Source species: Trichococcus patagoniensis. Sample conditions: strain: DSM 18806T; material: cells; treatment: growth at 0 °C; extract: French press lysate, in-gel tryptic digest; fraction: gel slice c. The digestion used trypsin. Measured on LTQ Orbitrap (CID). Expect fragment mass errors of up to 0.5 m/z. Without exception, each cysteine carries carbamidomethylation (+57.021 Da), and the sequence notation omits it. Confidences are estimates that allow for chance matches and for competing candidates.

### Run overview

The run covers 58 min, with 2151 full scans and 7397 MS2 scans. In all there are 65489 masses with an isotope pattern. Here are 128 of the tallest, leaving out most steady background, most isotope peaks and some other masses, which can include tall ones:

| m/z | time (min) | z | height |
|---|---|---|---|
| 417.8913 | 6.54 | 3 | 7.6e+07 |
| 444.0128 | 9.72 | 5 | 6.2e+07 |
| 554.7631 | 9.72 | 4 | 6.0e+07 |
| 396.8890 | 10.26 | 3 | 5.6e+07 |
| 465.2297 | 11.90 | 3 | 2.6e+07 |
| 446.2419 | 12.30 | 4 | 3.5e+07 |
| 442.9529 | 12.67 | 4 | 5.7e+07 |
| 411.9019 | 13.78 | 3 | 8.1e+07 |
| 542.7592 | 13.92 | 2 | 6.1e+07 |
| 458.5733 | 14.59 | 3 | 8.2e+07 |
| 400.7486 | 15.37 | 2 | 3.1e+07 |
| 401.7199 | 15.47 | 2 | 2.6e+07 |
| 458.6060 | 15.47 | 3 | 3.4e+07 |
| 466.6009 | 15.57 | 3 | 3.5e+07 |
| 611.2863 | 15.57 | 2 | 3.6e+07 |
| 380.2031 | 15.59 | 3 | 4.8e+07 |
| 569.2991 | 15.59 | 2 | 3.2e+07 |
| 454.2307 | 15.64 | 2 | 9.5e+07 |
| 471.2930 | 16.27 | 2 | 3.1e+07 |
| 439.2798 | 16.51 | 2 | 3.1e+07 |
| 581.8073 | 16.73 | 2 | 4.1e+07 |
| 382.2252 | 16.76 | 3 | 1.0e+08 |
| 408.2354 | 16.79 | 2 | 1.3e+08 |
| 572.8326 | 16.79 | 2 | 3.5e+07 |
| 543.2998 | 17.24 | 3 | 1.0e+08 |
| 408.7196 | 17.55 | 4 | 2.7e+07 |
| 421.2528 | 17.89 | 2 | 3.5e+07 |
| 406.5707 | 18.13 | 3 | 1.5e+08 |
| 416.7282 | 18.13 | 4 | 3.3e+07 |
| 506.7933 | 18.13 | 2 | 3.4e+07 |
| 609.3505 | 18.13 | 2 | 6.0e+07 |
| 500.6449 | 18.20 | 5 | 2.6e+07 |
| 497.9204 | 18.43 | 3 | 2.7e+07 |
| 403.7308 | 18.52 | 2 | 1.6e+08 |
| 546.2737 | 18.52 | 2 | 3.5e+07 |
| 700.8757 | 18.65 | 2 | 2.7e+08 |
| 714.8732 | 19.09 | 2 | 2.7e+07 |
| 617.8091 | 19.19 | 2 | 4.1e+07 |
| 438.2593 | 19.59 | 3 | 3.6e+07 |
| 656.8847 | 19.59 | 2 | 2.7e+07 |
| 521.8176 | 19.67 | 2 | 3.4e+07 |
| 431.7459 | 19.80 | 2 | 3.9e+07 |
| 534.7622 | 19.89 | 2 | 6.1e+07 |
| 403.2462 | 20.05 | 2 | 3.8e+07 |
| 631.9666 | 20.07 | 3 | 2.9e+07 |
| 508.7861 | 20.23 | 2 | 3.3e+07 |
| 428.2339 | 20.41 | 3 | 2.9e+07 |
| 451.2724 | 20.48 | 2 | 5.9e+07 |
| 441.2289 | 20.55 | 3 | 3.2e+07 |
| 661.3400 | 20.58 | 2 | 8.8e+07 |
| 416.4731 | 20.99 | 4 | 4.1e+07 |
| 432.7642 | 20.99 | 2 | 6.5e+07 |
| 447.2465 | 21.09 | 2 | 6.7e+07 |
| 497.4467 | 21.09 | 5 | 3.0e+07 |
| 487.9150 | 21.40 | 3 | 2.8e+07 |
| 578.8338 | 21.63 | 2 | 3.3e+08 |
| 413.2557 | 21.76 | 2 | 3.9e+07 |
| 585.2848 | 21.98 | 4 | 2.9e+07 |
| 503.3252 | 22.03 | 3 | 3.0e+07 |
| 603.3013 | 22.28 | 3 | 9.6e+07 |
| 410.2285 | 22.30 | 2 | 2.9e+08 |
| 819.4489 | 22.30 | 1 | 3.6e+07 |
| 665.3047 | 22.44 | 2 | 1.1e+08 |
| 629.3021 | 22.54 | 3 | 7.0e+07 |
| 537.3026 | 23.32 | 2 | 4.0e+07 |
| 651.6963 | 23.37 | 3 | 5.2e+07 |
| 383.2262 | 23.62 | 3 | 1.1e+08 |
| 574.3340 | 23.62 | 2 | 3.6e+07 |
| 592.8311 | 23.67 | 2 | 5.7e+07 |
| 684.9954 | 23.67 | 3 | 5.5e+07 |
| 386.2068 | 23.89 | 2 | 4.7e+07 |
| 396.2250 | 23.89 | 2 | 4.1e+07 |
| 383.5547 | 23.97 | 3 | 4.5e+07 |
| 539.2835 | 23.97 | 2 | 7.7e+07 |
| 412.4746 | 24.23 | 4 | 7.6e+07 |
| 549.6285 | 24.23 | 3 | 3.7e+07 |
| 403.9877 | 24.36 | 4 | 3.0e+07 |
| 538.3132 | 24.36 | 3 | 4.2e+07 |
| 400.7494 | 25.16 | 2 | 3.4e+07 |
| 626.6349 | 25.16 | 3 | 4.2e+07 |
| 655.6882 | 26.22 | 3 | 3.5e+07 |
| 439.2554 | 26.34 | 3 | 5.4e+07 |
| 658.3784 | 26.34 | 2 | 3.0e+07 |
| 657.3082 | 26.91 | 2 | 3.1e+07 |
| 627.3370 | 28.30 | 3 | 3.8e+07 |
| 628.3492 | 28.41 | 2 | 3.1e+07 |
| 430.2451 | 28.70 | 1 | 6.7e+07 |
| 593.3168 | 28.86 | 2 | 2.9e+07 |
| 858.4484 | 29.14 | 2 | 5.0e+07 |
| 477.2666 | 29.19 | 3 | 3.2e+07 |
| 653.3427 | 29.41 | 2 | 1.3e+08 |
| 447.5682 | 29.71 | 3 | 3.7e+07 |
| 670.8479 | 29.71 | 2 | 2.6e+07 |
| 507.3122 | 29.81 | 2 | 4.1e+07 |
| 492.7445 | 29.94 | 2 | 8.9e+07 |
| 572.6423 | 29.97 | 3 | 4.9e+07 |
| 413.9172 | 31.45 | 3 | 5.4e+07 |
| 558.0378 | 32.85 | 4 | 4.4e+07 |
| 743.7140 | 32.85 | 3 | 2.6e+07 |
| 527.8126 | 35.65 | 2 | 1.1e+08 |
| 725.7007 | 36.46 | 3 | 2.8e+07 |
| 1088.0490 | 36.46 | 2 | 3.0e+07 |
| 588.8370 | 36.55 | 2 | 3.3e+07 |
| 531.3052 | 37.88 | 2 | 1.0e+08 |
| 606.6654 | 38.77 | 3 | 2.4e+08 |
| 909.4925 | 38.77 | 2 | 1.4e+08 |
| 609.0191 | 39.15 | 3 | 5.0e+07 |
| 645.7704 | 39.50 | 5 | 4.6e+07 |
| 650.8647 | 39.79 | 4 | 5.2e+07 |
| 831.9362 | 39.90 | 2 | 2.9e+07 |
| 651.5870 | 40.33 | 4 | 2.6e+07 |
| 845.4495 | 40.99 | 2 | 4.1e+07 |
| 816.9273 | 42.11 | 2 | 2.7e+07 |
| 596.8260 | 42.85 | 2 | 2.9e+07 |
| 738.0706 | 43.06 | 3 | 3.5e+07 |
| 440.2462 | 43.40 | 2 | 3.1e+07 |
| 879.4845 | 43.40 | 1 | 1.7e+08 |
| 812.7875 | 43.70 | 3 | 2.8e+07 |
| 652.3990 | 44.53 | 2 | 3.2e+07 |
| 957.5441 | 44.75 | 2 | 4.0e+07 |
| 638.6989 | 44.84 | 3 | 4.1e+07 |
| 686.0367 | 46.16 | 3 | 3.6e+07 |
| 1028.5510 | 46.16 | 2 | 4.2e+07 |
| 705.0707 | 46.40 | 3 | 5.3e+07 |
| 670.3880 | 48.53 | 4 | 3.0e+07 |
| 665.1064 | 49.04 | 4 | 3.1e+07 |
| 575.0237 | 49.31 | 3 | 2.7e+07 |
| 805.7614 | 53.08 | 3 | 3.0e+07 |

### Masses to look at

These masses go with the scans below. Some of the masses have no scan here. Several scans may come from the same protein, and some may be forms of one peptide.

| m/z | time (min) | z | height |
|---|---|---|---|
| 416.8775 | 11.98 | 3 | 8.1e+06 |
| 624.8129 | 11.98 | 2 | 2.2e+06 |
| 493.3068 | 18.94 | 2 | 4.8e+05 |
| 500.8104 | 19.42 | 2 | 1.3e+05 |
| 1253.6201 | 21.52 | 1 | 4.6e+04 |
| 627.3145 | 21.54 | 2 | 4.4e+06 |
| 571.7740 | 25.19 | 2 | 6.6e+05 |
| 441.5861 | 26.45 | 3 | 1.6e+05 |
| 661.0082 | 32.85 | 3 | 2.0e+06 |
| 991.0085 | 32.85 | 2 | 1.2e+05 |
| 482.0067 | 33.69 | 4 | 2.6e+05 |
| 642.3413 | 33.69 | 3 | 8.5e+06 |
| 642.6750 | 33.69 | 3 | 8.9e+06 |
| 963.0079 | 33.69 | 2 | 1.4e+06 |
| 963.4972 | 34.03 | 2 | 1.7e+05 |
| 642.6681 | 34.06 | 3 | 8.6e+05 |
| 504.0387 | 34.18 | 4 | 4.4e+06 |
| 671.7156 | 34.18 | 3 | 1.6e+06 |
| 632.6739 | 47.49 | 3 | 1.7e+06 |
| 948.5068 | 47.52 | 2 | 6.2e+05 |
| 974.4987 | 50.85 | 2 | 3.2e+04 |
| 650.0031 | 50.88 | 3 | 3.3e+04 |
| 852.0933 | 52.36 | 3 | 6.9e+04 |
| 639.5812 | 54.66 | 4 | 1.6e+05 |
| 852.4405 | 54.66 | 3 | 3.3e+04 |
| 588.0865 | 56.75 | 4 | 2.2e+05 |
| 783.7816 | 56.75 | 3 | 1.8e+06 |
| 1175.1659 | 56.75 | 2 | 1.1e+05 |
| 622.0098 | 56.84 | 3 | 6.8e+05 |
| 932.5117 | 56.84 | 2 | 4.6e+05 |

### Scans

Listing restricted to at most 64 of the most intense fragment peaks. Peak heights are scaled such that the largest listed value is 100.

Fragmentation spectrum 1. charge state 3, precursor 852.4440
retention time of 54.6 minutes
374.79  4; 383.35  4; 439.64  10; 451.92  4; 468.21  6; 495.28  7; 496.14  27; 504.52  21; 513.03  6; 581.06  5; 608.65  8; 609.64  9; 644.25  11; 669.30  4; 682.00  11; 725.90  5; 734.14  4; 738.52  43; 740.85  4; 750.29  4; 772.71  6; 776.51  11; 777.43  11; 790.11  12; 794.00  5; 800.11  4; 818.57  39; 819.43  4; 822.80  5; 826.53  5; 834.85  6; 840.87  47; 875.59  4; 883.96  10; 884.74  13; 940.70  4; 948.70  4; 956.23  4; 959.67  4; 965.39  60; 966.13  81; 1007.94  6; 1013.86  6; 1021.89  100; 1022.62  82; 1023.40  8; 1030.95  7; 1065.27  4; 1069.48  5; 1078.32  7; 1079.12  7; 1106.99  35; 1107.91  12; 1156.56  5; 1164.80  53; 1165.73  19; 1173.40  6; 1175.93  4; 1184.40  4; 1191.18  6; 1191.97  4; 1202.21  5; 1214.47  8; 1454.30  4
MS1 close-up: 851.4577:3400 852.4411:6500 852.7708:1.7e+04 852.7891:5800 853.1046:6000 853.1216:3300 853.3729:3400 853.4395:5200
Candidate: QVDGIIYMGNKITDELRAEFSR
Conf.: very high, 99%
Source protein: Catabolite control protein A (C8U37_109115, A0A2T5IKK2)
Labelled peaks: y7 2+ (439.64), b5-H2O (495.28), b5-NH3 (496.14), y8 2+ (504.52), y16 3+ (644.25), y17 3+ (682.00), y19 3+ (738.52), y13 2+ (790.11), y14 2+ (818.57), y15 2+ (883.96), y16 2+ (965.39), y17 2+ (1021.89), y19 2+ (1106.99), y20 2+ (1164.80), b21 2+ (1191.18), y21 2+ (1214.47)

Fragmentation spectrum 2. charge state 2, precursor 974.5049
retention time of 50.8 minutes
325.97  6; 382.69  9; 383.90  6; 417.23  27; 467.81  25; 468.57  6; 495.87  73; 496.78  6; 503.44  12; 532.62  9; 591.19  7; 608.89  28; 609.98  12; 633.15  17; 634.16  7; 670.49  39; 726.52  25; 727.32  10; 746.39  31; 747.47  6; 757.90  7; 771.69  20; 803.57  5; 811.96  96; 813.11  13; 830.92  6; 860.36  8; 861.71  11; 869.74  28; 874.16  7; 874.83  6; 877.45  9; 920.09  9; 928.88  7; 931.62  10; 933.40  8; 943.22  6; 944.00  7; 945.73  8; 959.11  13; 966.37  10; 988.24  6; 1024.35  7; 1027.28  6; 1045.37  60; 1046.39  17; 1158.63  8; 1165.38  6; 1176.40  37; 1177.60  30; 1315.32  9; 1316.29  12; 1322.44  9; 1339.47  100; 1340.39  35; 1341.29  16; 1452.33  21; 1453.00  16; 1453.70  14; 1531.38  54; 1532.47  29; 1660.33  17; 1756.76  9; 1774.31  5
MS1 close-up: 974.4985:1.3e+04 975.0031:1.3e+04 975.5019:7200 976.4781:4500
Candidate: (-17.03)-QVDGIIYMGNKITDELR
Conf.: very high, 99%
Source protein: Catabolite control protein A (C8U37_109115, A0A2T5IKK2)
Labelled peaks: b3 (325.97), b4 (382.69), y3 (417.23), b5 (495.87), b5 iso1 (496.78), b6-H2O (591.19), b6 (608.89), b6 iso1 (609.98), y5 (633.15), y5 iso1 (634.16), y11 2+ (670.49), y6 (746.39), y6 iso1 (747.47), y14 2+ (811.96), b15 2+ (830.92), y15-H2O 2+ (860.36), y15 2+ (869.74), y7 (874.16), b9-NH3 (943.22), y8 (988.24), y9-H2O (1027.28), y9 (1045.37), y9 iso1 (1046.39), y10 (1176.40), b12 (1315.32), y11-NH3 (1322.44), y11 (1339.47), y11 iso1 (1340.39), y12 (1452.33), b14 (1531.38), b14 iso1 (1532.47), b16-NH3 (1756.76)

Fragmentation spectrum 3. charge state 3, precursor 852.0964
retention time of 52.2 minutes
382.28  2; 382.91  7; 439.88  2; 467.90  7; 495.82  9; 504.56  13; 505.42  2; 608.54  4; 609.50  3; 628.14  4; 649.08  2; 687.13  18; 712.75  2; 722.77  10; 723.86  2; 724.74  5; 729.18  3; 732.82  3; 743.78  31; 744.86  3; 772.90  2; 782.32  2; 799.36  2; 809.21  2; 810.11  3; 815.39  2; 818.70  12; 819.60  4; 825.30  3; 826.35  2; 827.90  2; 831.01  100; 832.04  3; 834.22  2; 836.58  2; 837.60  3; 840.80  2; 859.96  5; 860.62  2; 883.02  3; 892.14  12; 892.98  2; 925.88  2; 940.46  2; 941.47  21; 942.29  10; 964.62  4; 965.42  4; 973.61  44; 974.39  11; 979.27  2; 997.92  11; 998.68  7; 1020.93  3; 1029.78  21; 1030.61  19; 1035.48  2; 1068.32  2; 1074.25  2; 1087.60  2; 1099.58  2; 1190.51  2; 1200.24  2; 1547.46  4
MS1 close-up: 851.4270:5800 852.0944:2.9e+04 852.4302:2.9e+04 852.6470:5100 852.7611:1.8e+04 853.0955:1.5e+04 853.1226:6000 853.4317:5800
Relative to scan 1, this peptide measures about 1.04 Da lighter. Recurring here: that scan's y7 2+, y8 2+ and y14 2+.
Candidate: (-17.03)-QVDGIIYM(+15.99)GNKITDELRAEFSR
Conf.: high, 90%
Source protein: Catabolite control protein A (C8U37_109115, A0A2T5IKK2)
Labelled peaks: y7 2+ (439.88), y8 2+ (504.56), y17 3+ (687.13), y12 2+ (732.82), y19 3+ (743.78), y20 3+ (782.32), y14 2+ (818.70), y15-H2O 2+ (883.02), y15 2+ (892.14), y16 2+ or b17 2+ (973.61), y17 2+ (1029.78)

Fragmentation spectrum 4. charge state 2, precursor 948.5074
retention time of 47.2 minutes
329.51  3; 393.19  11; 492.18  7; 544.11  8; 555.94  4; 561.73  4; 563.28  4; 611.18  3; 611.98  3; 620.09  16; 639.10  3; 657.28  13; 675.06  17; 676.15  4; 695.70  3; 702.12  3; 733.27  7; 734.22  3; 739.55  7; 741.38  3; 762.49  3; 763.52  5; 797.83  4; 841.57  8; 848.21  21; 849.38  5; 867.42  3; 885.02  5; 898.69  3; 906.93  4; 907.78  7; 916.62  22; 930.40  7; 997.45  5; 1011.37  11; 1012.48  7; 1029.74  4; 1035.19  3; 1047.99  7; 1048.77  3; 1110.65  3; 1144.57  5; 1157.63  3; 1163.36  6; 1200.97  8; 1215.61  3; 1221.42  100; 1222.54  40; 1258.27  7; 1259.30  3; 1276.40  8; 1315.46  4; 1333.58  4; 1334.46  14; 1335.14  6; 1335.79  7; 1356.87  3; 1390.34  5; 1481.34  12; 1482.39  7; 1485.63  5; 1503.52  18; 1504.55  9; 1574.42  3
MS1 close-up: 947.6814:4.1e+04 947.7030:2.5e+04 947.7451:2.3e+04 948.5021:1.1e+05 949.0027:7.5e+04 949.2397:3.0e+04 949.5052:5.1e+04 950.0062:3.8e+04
Candidate: LTSIM(+15.99)LPLYDIGAVAM(+15.99)R
Conf.: very high, 99%
Source protein: Catabolite control protein A (C8U37_109115, A0A2T5IKK2)
Labelled peaks: y3 (393.19), y4 (492.18), b5-H2O (544.11), y5 (563.28), y11 2+ (611.18), y6 (620.09), b6-H2O (657.28), b6 (675.06), b6 iso1 (676.15), y7 (733.27), y7 iso1 (734.22), y13 2+ (741.38), y14 2+ (797.83), y8 (848.21), y8 iso1 (849.38), b8-H2O (867.42), y9 (1011.37), y9 iso1 (1012.48), b10 (1163.36), y11 (1221.42), y11 iso1 (1222.54), b11 (1276.40), b12-H2O (1315.46), b12 (1333.58), y12 (1334.46), y13 (1481.34), y13 iso1 (1482.39), b14-H2O (1485.63), b14 (1503.52), b14 iso1 (1504.55)

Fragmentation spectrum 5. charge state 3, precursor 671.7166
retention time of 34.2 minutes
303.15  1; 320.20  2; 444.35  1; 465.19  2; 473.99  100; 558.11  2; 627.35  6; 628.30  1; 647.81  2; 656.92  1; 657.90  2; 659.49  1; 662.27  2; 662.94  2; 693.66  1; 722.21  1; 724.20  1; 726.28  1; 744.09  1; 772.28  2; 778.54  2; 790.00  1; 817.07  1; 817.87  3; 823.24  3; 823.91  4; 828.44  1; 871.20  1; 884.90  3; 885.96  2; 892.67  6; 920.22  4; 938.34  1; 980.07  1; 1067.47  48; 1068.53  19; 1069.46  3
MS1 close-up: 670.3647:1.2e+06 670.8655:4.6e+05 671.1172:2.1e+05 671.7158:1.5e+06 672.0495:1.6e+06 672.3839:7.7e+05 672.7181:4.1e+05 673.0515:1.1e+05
Candidate: VLEVIERLDYRPNAVAR
Conf.: high, 90%
Source protein: Catabolite control protein A (C8U37_109115, A0A2T5IKK2)
Labelled peaks: y8 2+ (473.99), y14 3+ (558.11), y6 (627.35), y6 iso1 (628.30), b15 2+ (884.90), b16 2+ (920.22), b9 (1067.47), b9 iso1 (1068.53)

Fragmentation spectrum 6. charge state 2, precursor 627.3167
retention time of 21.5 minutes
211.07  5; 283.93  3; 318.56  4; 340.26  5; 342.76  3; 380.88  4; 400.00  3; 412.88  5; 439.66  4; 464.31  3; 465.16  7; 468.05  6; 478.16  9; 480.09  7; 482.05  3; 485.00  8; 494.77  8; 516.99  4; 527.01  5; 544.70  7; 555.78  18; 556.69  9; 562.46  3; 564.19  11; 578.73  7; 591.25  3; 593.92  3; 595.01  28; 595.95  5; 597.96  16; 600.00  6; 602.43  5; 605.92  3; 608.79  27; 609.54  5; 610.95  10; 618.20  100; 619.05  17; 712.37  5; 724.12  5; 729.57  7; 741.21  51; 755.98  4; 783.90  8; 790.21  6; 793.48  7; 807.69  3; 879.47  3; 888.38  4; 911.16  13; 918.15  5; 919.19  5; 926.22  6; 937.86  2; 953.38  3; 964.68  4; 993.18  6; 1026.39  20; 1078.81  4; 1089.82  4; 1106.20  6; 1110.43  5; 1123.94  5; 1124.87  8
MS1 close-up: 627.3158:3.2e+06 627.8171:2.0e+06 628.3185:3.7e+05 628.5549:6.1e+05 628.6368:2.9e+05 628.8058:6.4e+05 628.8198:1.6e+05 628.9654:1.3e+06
Candidate: QVDGIIYM(+15.99)GNK
Conf.: very high, 99%
Source protein: Catabolite control protein A (C8U37_109115, A0A2T5IKK2)
Labelled peaks: b2-NH3 (211.07), b4 (400.00), y4 (465.16), prec-H2O 2+ (618.20), y6-NH3 (724.12), y6 (741.21), y8 (911.16), y9 (1026.39)

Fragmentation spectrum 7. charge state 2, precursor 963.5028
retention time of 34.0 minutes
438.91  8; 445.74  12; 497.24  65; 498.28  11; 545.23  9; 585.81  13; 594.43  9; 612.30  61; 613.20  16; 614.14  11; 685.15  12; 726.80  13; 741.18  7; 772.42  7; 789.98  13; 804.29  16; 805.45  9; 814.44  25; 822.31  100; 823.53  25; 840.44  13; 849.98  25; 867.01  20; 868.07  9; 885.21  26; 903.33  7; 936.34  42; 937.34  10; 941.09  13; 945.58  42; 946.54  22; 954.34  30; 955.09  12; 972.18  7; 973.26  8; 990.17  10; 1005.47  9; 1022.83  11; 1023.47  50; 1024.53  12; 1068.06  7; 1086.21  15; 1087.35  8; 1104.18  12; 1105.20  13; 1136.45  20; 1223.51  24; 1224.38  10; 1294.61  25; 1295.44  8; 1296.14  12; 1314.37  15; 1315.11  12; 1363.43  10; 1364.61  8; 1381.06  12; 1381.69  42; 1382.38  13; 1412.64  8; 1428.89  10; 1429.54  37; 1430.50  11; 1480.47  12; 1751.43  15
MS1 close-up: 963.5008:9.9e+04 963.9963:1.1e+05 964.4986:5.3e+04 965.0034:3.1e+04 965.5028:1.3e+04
Candidate: NIAFVSASLSNPIN(+0.98)GQHR
Conf.: high, 95%
Source protein: Catabolite control protein A (C8U37_109115, A0A2T5IKK2)
Labelled peaks: y4 (497.24), y4 iso1 (498.28), b5 (545.23), y5 or y11 2+ (612.30), b7-H2O (685.15), y14 2+ (741.18), b8-H2O (772.42), y7-H2O (804.29), y7-H2O iso1 (805.45), y15 2+ (814.44), y7 (822.31), y16 2+ (849.98), b9 (903.33), y8 (936.34), y8 iso1 (937.34), prec-H2O 2+ (954.34), b10-H2O (972.18), b10-NH3 (973.26), y9-H2O (1005.47), y9 (1023.47), y9 iso1 (1024.53), y10 (1136.45), y11 (1223.51), y11 iso1 (1224.38), y12 (1294.61), y12 iso1 (1295.44), y13 (1381.69), b14-NH3 (1412.64), b14 (1429.54), b14 iso1 (1430.50), y14 (1480.47)

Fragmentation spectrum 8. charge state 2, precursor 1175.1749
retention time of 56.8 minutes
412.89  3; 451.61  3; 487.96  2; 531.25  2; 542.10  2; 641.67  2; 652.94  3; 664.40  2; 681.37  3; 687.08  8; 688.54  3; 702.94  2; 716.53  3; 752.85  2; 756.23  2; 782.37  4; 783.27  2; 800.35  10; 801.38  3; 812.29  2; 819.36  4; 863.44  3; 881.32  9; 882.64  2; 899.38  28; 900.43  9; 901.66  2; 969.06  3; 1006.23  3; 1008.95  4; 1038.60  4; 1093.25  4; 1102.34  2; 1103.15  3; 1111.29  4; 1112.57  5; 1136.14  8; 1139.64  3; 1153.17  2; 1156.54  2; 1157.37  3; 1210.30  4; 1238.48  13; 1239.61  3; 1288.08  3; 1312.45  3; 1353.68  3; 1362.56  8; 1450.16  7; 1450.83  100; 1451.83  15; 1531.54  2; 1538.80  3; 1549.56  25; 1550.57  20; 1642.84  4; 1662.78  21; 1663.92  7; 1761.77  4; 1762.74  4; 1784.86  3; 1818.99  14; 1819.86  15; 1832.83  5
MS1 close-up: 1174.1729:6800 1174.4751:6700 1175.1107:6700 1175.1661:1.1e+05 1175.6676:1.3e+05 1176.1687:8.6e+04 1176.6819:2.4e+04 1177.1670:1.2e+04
Candidate: KTTTVGVIVPDVTNLFFASLAR
Conf.: very high, 99%
Source protein: Catabolite control protein A (C8U37_109115, A0A2T5IKK2)
Labelled peaks: y6 (664.40), b7 (687.08), b8-H2O (782.37), b8 (800.35), b8 iso1 (801.38), b9-H2O or y16 2+ (881.32), b9 (899.38), b9 iso1 (900.43), y9 (1038.60), y10 (1139.64), y11 (1238.48), y11 iso1 (1239.61), y12 (1353.68), y13 (1450.83), y13 iso1 (1451.83), b15 (1538.80), y14 (1549.56), y14 iso1 (1550.57), y15 (1662.78), y15 iso1 (1663.92), y16 (1761.77), y16 iso1 (1762.74), y17 (1818.99), y17 iso1 (1819.86), b17 (1832.83)

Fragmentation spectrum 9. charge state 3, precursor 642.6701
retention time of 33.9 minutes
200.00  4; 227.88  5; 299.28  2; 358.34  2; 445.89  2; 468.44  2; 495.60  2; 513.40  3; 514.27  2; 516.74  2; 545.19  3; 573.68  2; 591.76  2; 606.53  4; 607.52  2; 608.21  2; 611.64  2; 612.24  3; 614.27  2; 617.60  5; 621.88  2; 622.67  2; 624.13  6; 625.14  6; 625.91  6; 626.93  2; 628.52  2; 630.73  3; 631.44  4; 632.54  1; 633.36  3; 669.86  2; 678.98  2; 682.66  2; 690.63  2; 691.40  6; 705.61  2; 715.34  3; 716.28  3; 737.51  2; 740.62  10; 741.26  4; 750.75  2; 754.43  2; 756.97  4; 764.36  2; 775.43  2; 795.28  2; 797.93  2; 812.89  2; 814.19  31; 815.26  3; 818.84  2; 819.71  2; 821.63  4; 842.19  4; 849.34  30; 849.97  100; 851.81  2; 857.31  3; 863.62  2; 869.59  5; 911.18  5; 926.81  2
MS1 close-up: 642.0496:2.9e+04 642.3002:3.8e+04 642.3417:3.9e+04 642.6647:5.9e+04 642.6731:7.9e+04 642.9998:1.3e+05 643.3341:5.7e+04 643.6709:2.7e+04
The same neutral mass as scan 7, at another charge and at about the same time. A modification may sit on another residue here, which would move the fragments between the two sites. Recurring here: scan 7's b5, y15 2+ and y16 2+.
Candidate: NIAFVSASLSN(+0.98)PINGQHR
Conf.: low, 55%
Alternative assignments: NIAFVSASLSNPIN(+0.98)GQHR [very low, 35%]
Too few site-determining ions to place the modification firmly.
Source protein: Catabolite control protein A (C8U37_109115, A0A2T5IKK2)
Labelled peaks (best match): b3 (299.28), b5 (545.19), y13 2+ (691.40), y14 2+ (740.62), y15 2+ (814.19), y16 2+ (849.97)

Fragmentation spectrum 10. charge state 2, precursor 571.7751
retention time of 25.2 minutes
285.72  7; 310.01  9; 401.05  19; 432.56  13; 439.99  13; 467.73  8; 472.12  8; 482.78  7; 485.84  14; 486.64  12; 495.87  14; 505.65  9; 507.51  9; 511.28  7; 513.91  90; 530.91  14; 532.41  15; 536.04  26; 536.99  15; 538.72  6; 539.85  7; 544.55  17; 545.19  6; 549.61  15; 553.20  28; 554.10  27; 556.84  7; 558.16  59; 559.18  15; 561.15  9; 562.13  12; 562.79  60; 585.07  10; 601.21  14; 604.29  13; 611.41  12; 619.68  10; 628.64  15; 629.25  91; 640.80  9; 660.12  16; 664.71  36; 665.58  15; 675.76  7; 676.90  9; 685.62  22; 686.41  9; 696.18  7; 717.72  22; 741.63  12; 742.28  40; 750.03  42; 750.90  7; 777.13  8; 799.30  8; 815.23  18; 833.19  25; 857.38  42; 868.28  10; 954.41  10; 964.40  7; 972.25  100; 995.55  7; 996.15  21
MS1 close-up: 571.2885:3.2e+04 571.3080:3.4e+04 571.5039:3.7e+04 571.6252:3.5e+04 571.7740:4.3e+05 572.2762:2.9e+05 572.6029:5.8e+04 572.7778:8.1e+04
Candidate: GIDDIATM(+15.99)YK
Conf.: very high, 99%
Source protein: Catabolite control protein A (C8U37_109115, A0A2T5IKK2)
Labelled peaks: y2 (310.01), b4 (401.05), b5 (513.91), y4 (558.16), y4 iso1 (559.18), prec-H2O 2+ (562.79), b6 (585.07), y5 (629.25), y6 (742.28), b8-H2O (815.23), b8 (833.19), y7 (857.38), y8 (972.25), b9 (996.15)

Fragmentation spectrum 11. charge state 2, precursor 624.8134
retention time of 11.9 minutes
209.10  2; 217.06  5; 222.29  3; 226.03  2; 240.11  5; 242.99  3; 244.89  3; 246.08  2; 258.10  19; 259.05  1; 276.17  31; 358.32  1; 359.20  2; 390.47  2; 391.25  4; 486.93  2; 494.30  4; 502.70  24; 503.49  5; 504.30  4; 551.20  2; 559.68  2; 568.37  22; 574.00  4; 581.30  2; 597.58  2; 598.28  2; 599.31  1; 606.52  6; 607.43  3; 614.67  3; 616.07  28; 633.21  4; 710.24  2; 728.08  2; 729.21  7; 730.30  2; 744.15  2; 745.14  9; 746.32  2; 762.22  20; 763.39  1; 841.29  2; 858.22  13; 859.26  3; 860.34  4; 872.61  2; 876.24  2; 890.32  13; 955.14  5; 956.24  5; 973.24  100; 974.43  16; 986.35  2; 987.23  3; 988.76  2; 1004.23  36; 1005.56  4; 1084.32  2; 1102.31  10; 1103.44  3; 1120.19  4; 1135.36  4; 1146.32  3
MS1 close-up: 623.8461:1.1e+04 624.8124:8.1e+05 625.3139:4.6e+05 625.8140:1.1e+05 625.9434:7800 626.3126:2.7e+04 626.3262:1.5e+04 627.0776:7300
Candidate: IMNKEEIDEK
Conf.: very high, 99%
Source protein: Catabolite control protein A (C8U37_109115, A0A2T5IKK2)
Labelled peaks: a2 (217.06), b2 (244.89), y2-H2O (258.10), y2 (276.17), y8 2+ (502.70), y9 2+ (568.37), y5 (633.21), y6-H2O (744.15), b6 (745.14), b6 iso1 (746.32), y6 (762.22), y6 iso1 (763.39), b7 (858.22), b7 iso1 (859.26), y7 (890.32), b8-H2O (955.14), b8 (973.24), b8 iso1 (974.43), y8-H2O (986.35), y8-NH3 (987.23), y8 (1004.23), b9 (1102.31), b9 iso1 (1103.44), y9 (1135.36)

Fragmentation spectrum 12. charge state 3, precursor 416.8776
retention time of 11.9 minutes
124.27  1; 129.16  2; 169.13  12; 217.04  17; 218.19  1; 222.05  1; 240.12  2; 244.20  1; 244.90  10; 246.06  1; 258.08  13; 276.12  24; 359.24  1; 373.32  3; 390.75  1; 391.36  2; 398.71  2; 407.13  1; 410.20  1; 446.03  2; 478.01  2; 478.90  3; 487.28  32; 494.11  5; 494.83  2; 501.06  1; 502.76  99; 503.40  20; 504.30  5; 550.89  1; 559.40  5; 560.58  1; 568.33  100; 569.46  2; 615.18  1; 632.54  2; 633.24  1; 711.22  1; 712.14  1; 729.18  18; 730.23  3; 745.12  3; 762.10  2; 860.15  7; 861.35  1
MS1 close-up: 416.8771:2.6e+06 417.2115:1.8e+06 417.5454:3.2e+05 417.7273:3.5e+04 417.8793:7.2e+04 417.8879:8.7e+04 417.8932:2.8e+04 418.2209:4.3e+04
The same neutral mass as scan 11, at another charge and at about the same time. Recurring here: scan 11's b2, y2, y8 2+ and y9 2+.
Candidate: IMNKEEIDEK
Conf.: very high, 99%
Source protein: Catabolite control protein A (C8U37_109115, A0A2T5IKK2)
Labelled peaks: a2 (217.04), b2 (244.90), y2-H2O (258.08), y2 (276.12), b8 2+ or b4 (487.28), y8 2+ (502.76), y9-H2O 2+ (559.40), y9 2+ (568.33)

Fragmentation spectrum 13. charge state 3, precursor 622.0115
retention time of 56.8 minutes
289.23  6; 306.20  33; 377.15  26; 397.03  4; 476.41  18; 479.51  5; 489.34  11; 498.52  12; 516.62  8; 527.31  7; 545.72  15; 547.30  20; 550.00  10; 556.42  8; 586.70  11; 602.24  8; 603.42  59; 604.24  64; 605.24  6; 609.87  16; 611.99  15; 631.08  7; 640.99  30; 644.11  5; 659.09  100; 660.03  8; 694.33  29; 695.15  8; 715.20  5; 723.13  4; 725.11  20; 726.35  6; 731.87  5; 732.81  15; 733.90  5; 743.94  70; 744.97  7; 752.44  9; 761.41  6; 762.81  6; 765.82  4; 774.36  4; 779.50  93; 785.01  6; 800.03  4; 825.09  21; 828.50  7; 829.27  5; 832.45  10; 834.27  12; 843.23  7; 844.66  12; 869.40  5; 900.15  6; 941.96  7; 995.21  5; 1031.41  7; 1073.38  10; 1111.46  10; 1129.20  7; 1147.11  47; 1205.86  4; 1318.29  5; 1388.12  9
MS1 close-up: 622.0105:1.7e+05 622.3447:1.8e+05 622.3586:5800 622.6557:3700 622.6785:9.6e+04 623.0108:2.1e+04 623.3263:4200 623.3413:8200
Candidate: LTSIMLPLYDIGAVAMR
Conf.: very high, 99%
Source protein: Catabolite control protein A (C8U37_109115, A0A2T5IKK2)
Labelled peaks: y2 (306.20), y3 (377.15), y4 (476.41), y9-H2O 2+ (489.34), y9 2+ (498.52), y10-H2O 2+ (545.72), y5 (547.30), y11 2+ (603.42), y6 (604.24), y6 iso1 (605.24), b11 2+ (631.08), b12 2+ or b6 (659.09), y13 2+ (725.11), b14 2+ (743.94), b15 2+ (779.50), y8 (832.45), b8 (869.40)

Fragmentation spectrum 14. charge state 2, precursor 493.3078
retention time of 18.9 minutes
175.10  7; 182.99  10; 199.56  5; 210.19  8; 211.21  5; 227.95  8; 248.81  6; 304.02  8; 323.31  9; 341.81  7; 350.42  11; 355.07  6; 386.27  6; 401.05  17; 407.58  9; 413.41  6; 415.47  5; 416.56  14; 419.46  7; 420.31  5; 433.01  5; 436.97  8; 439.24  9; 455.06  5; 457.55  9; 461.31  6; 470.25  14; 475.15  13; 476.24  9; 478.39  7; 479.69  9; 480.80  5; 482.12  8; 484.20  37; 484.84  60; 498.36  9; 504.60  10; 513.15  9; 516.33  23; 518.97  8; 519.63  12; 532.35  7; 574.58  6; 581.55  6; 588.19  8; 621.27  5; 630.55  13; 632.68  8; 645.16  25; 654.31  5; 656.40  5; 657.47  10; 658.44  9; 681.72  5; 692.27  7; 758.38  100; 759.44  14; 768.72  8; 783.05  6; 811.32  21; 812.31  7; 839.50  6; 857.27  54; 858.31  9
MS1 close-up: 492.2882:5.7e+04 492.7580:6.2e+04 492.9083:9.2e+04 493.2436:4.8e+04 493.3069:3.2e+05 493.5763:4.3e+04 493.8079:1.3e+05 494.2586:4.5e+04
Candidate: KVLEVIER
Conf.: high, 85%
Alternative assignments: something unlisted [very low, 15%]
Source protein: Catabolite control protein A (C8U37_109115, A0A2T5IKK2)
Labelled peaks: y1 (175.10), b2-H2O (210.19), b2 (227.95), y2 (304.02), y5 2+ or b3-H2O (323.31), b4 (470.25), prec-H2O 2+ (484.20), y4 (516.33), y5 (645.16), a6 (654.31), y6 (758.38), y6 iso1 (759.44), b7 (811.32), b7 iso1 (812.31), y7-H2O (839.50), y7 (857.27), y7 iso1 (858.31)

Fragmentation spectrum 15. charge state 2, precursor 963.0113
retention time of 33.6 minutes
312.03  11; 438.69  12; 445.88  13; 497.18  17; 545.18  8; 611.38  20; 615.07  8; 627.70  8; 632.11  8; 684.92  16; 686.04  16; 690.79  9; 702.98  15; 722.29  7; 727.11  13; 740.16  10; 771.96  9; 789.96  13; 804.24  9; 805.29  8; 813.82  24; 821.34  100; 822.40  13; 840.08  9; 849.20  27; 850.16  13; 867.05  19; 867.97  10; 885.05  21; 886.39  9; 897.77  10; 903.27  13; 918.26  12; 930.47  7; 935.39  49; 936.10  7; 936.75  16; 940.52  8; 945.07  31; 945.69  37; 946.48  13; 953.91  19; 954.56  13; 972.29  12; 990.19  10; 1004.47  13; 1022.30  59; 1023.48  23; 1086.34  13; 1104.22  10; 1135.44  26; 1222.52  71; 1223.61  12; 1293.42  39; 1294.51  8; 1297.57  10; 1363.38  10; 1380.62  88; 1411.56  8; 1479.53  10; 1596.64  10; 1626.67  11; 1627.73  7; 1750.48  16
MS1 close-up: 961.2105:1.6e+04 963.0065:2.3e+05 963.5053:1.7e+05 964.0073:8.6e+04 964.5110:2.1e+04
Against scan 7, this peptide measures about 0.98 Da lighter. Shared peaks include that scan's b5, b9 and y4.
Candidate: NIAFVSASLSNPINGQHR
Conf.: very high, 99%
Source protein: Catabolite control protein A (C8U37_109115, A0A2T5IKK2)
Labelled peaks: y2 (312.03), b4 (445.88), y4 (497.18), b5 (545.18), y5 (611.38), b6-NH3 (615.07), b6 (632.11), y13 2+ (690.79), y7-NH3 (804.24), y15 2+ (813.82), y7 (821.34), y7 iso1 (822.40), b9-NH3 (886.39), b9 (903.27), y8-NH3 (918.26), y8 (935.39), prec-H2O 2+ (953.91), b10-H2O (972.29), b10 (990.19), y9-H2O (1004.47), y9 (1022.30), y9 iso1 (1023.48), b11-H2O (1086.34), b11 (1104.22), y10 (1135.44), y11 (1222.52), y11 iso1 (1223.61), y12 (1293.42), y12 iso1 (1294.51), b13-NH3 (1297.57), y13 (1380.62), b14-NH3 (1411.56), y14 (1479.53), b16-NH3 (1596.64), y15 (1626.67), y15 iso1 (1627.73)

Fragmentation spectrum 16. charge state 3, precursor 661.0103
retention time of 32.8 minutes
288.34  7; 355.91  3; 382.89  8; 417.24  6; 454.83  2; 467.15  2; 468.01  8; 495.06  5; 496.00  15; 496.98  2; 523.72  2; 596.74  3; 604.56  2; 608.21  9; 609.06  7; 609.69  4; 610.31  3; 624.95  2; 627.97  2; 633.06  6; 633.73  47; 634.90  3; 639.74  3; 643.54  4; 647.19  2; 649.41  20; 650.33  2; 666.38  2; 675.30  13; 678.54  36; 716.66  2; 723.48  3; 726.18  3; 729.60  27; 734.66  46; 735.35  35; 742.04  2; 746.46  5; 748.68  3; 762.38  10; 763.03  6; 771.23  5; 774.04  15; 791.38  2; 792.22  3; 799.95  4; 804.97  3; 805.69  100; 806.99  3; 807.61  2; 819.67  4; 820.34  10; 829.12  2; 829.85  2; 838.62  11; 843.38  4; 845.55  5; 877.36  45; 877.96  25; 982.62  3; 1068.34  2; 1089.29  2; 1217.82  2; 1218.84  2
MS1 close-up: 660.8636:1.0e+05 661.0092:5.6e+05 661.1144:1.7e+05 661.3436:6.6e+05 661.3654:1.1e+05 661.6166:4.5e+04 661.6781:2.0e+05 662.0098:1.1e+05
Compared with scan 1, the neutral mass is about 574.30 Da lighter. Shifted by that mass, divided by the ion's charge: that scan's y16 2+ to 678.54 (y11 2+ here), y17 2+ to 734.66 (y12 2+ here), y20 2+ to 877.36 (y15 2+ here).
Candidate: QVDGIIYM(+15.99)GNKITDELR
Conf.: very high, 99%
Source protein: Catabolite control protein A (C8U37_109115, A0A2T5IKK2)
Labelled peaks: y2 (288.34), y3 (417.24), y8 2+ (495.06), b6-H2O (608.21), y5 (633.73), y5 iso1 (634.90), b12 2+ (675.30), y11 2+ (678.54), y6-NH3 (729.60), y12 2+ (734.66), y6 (746.46), b14-H2O 2+ (774.04), y13 2+ (791.38), y14 2+ (820.34), b15-H2O 2+ (838.62), y15 2+ (877.36)

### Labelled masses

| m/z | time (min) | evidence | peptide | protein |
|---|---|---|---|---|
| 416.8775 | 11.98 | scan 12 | IMNKEEIDEK | Catabolite control protein A (A0A2T5IKK2) |
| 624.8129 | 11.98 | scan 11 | IMNKEEIDEK | Catabolite control protein A (A0A2T5IKK2) |
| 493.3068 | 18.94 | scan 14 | KVLEVIER | Catabolite control protein A (A0A2T5IKK2) |
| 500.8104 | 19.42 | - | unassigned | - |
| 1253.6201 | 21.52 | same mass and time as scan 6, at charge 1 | QVDGIIYM(+15.99)GNK | Catabolite control protein A (A0A2T5IKK2) |
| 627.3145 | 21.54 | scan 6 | QVDGIIYM(+15.99)GNK | Catabolite control protein A (A0A2T5IKK2) |
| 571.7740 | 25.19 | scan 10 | GIDDIATM(+15.99)YK | Catabolite control protein A (A0A2T5IKK2) |
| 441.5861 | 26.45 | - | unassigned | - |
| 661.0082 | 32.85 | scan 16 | QVDGIIYM(+15.99)GNKITDELR | Catabolite control protein A (A0A2T5IKK2) |
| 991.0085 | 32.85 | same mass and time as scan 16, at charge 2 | QVDGIIYM(+15.99)GNKITDELR | Catabolite control protein A (A0A2T5IKK2) |
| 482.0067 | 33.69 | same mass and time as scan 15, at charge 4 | NIAFVSASLSNPINGQHR | Catabolite control protein A (A0A2T5IKK2) |
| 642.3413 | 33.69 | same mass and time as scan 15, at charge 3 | NIAFVSASLSNPINGQHR | Catabolite control protein A (A0A2T5IKK2) |
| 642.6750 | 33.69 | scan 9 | NIAFVSASLSN(+0.98)PINGQHR (site uncertain) | Catabolite control protein A (A0A2T5IKK2) |
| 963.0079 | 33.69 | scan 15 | NIAFVSASLSNPINGQHR | Catabolite control protein A (A0A2T5IKK2) |
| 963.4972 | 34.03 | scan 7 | NIAFVSASLSNPIN(+0.98)GQHR | Catabolite control protein A (A0A2T5IKK2) |
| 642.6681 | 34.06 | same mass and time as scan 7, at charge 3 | NIAFVSASLSNPIN(+0.98)GQHR | Catabolite control protein A (A0A2T5IKK2) |
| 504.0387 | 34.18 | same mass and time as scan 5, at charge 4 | VLEVIERLDYRPNAVAR | Catabolite control protein A (A0A2T5IKK2) |
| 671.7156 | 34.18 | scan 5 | VLEVIERLDYRPNAVAR | Catabolite control protein A (A0A2T5IKK2) |
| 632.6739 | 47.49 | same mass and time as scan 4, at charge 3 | LTSIM(+15.99)LPLYDIGAVAM(+15.99)R | Catabolite control protein A (A0A2T5IKK2) |
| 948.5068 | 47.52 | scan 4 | LTSIM(+15.99)LPLYDIGAVAM(+15.99)R | Catabolite control protein A (A0A2T5IKK2) |
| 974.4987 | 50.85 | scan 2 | (-17.03)-QVDGIIYMGNKITDELR | Catabolite control protein A (A0A2T5IKK2) |
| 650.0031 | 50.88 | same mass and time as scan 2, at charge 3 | (-17.03)-QVDGIIYMGNKITDELR | Catabolite control protein A (A0A2T5IKK2) |
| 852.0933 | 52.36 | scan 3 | (-17.03)-QVDGIIYM(+15.99)GNKITDELRAEFSR | Catabolite control protein A (A0A2T5IKK2) |
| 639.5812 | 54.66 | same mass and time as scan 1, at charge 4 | QVDGIIYMGNKITDELRAEFSR | Catabolite control protein A (A0A2T5IKK2) |
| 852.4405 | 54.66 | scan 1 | QVDGIIYMGNKITDELRAEFSR | Catabolite control protein A (A0A2T5IKK2) |
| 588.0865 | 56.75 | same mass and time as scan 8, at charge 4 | KTTTVGVIVPDVTNLFFASLAR | Catabolite control protein A (A0A2T5IKK2) |
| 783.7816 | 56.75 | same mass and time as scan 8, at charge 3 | KTTTVGVIVPDVTNLFFASLAR | Catabolite control protein A (A0A2T5IKK2) |
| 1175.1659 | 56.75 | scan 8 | KTTTVGVIVPDVTNLFFASLAR | Catabolite control protein A (A0A2T5IKK2) |
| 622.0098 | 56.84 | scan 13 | LTSIMLPLYDIGAVAMR | Catabolite control protein A (A0A2T5IKK2) |
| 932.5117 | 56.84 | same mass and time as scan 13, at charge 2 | LTSIMLPLYDIGAVAMR | Catabolite control protein A (A0A2T5IKK2) |

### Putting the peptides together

- Scans 1, 2, 3, 4, 5, 6, 7, 8, 9, 10, 11, 12, 13, 14, 15 and 16: 10 peptides of Catabolite control protein A (C8U37_109115, A0A2T5IKK2). These scans cover residues 39-56, 62-93, 119-140, 182-199, 288-304 and 309-318 of its 336 residues.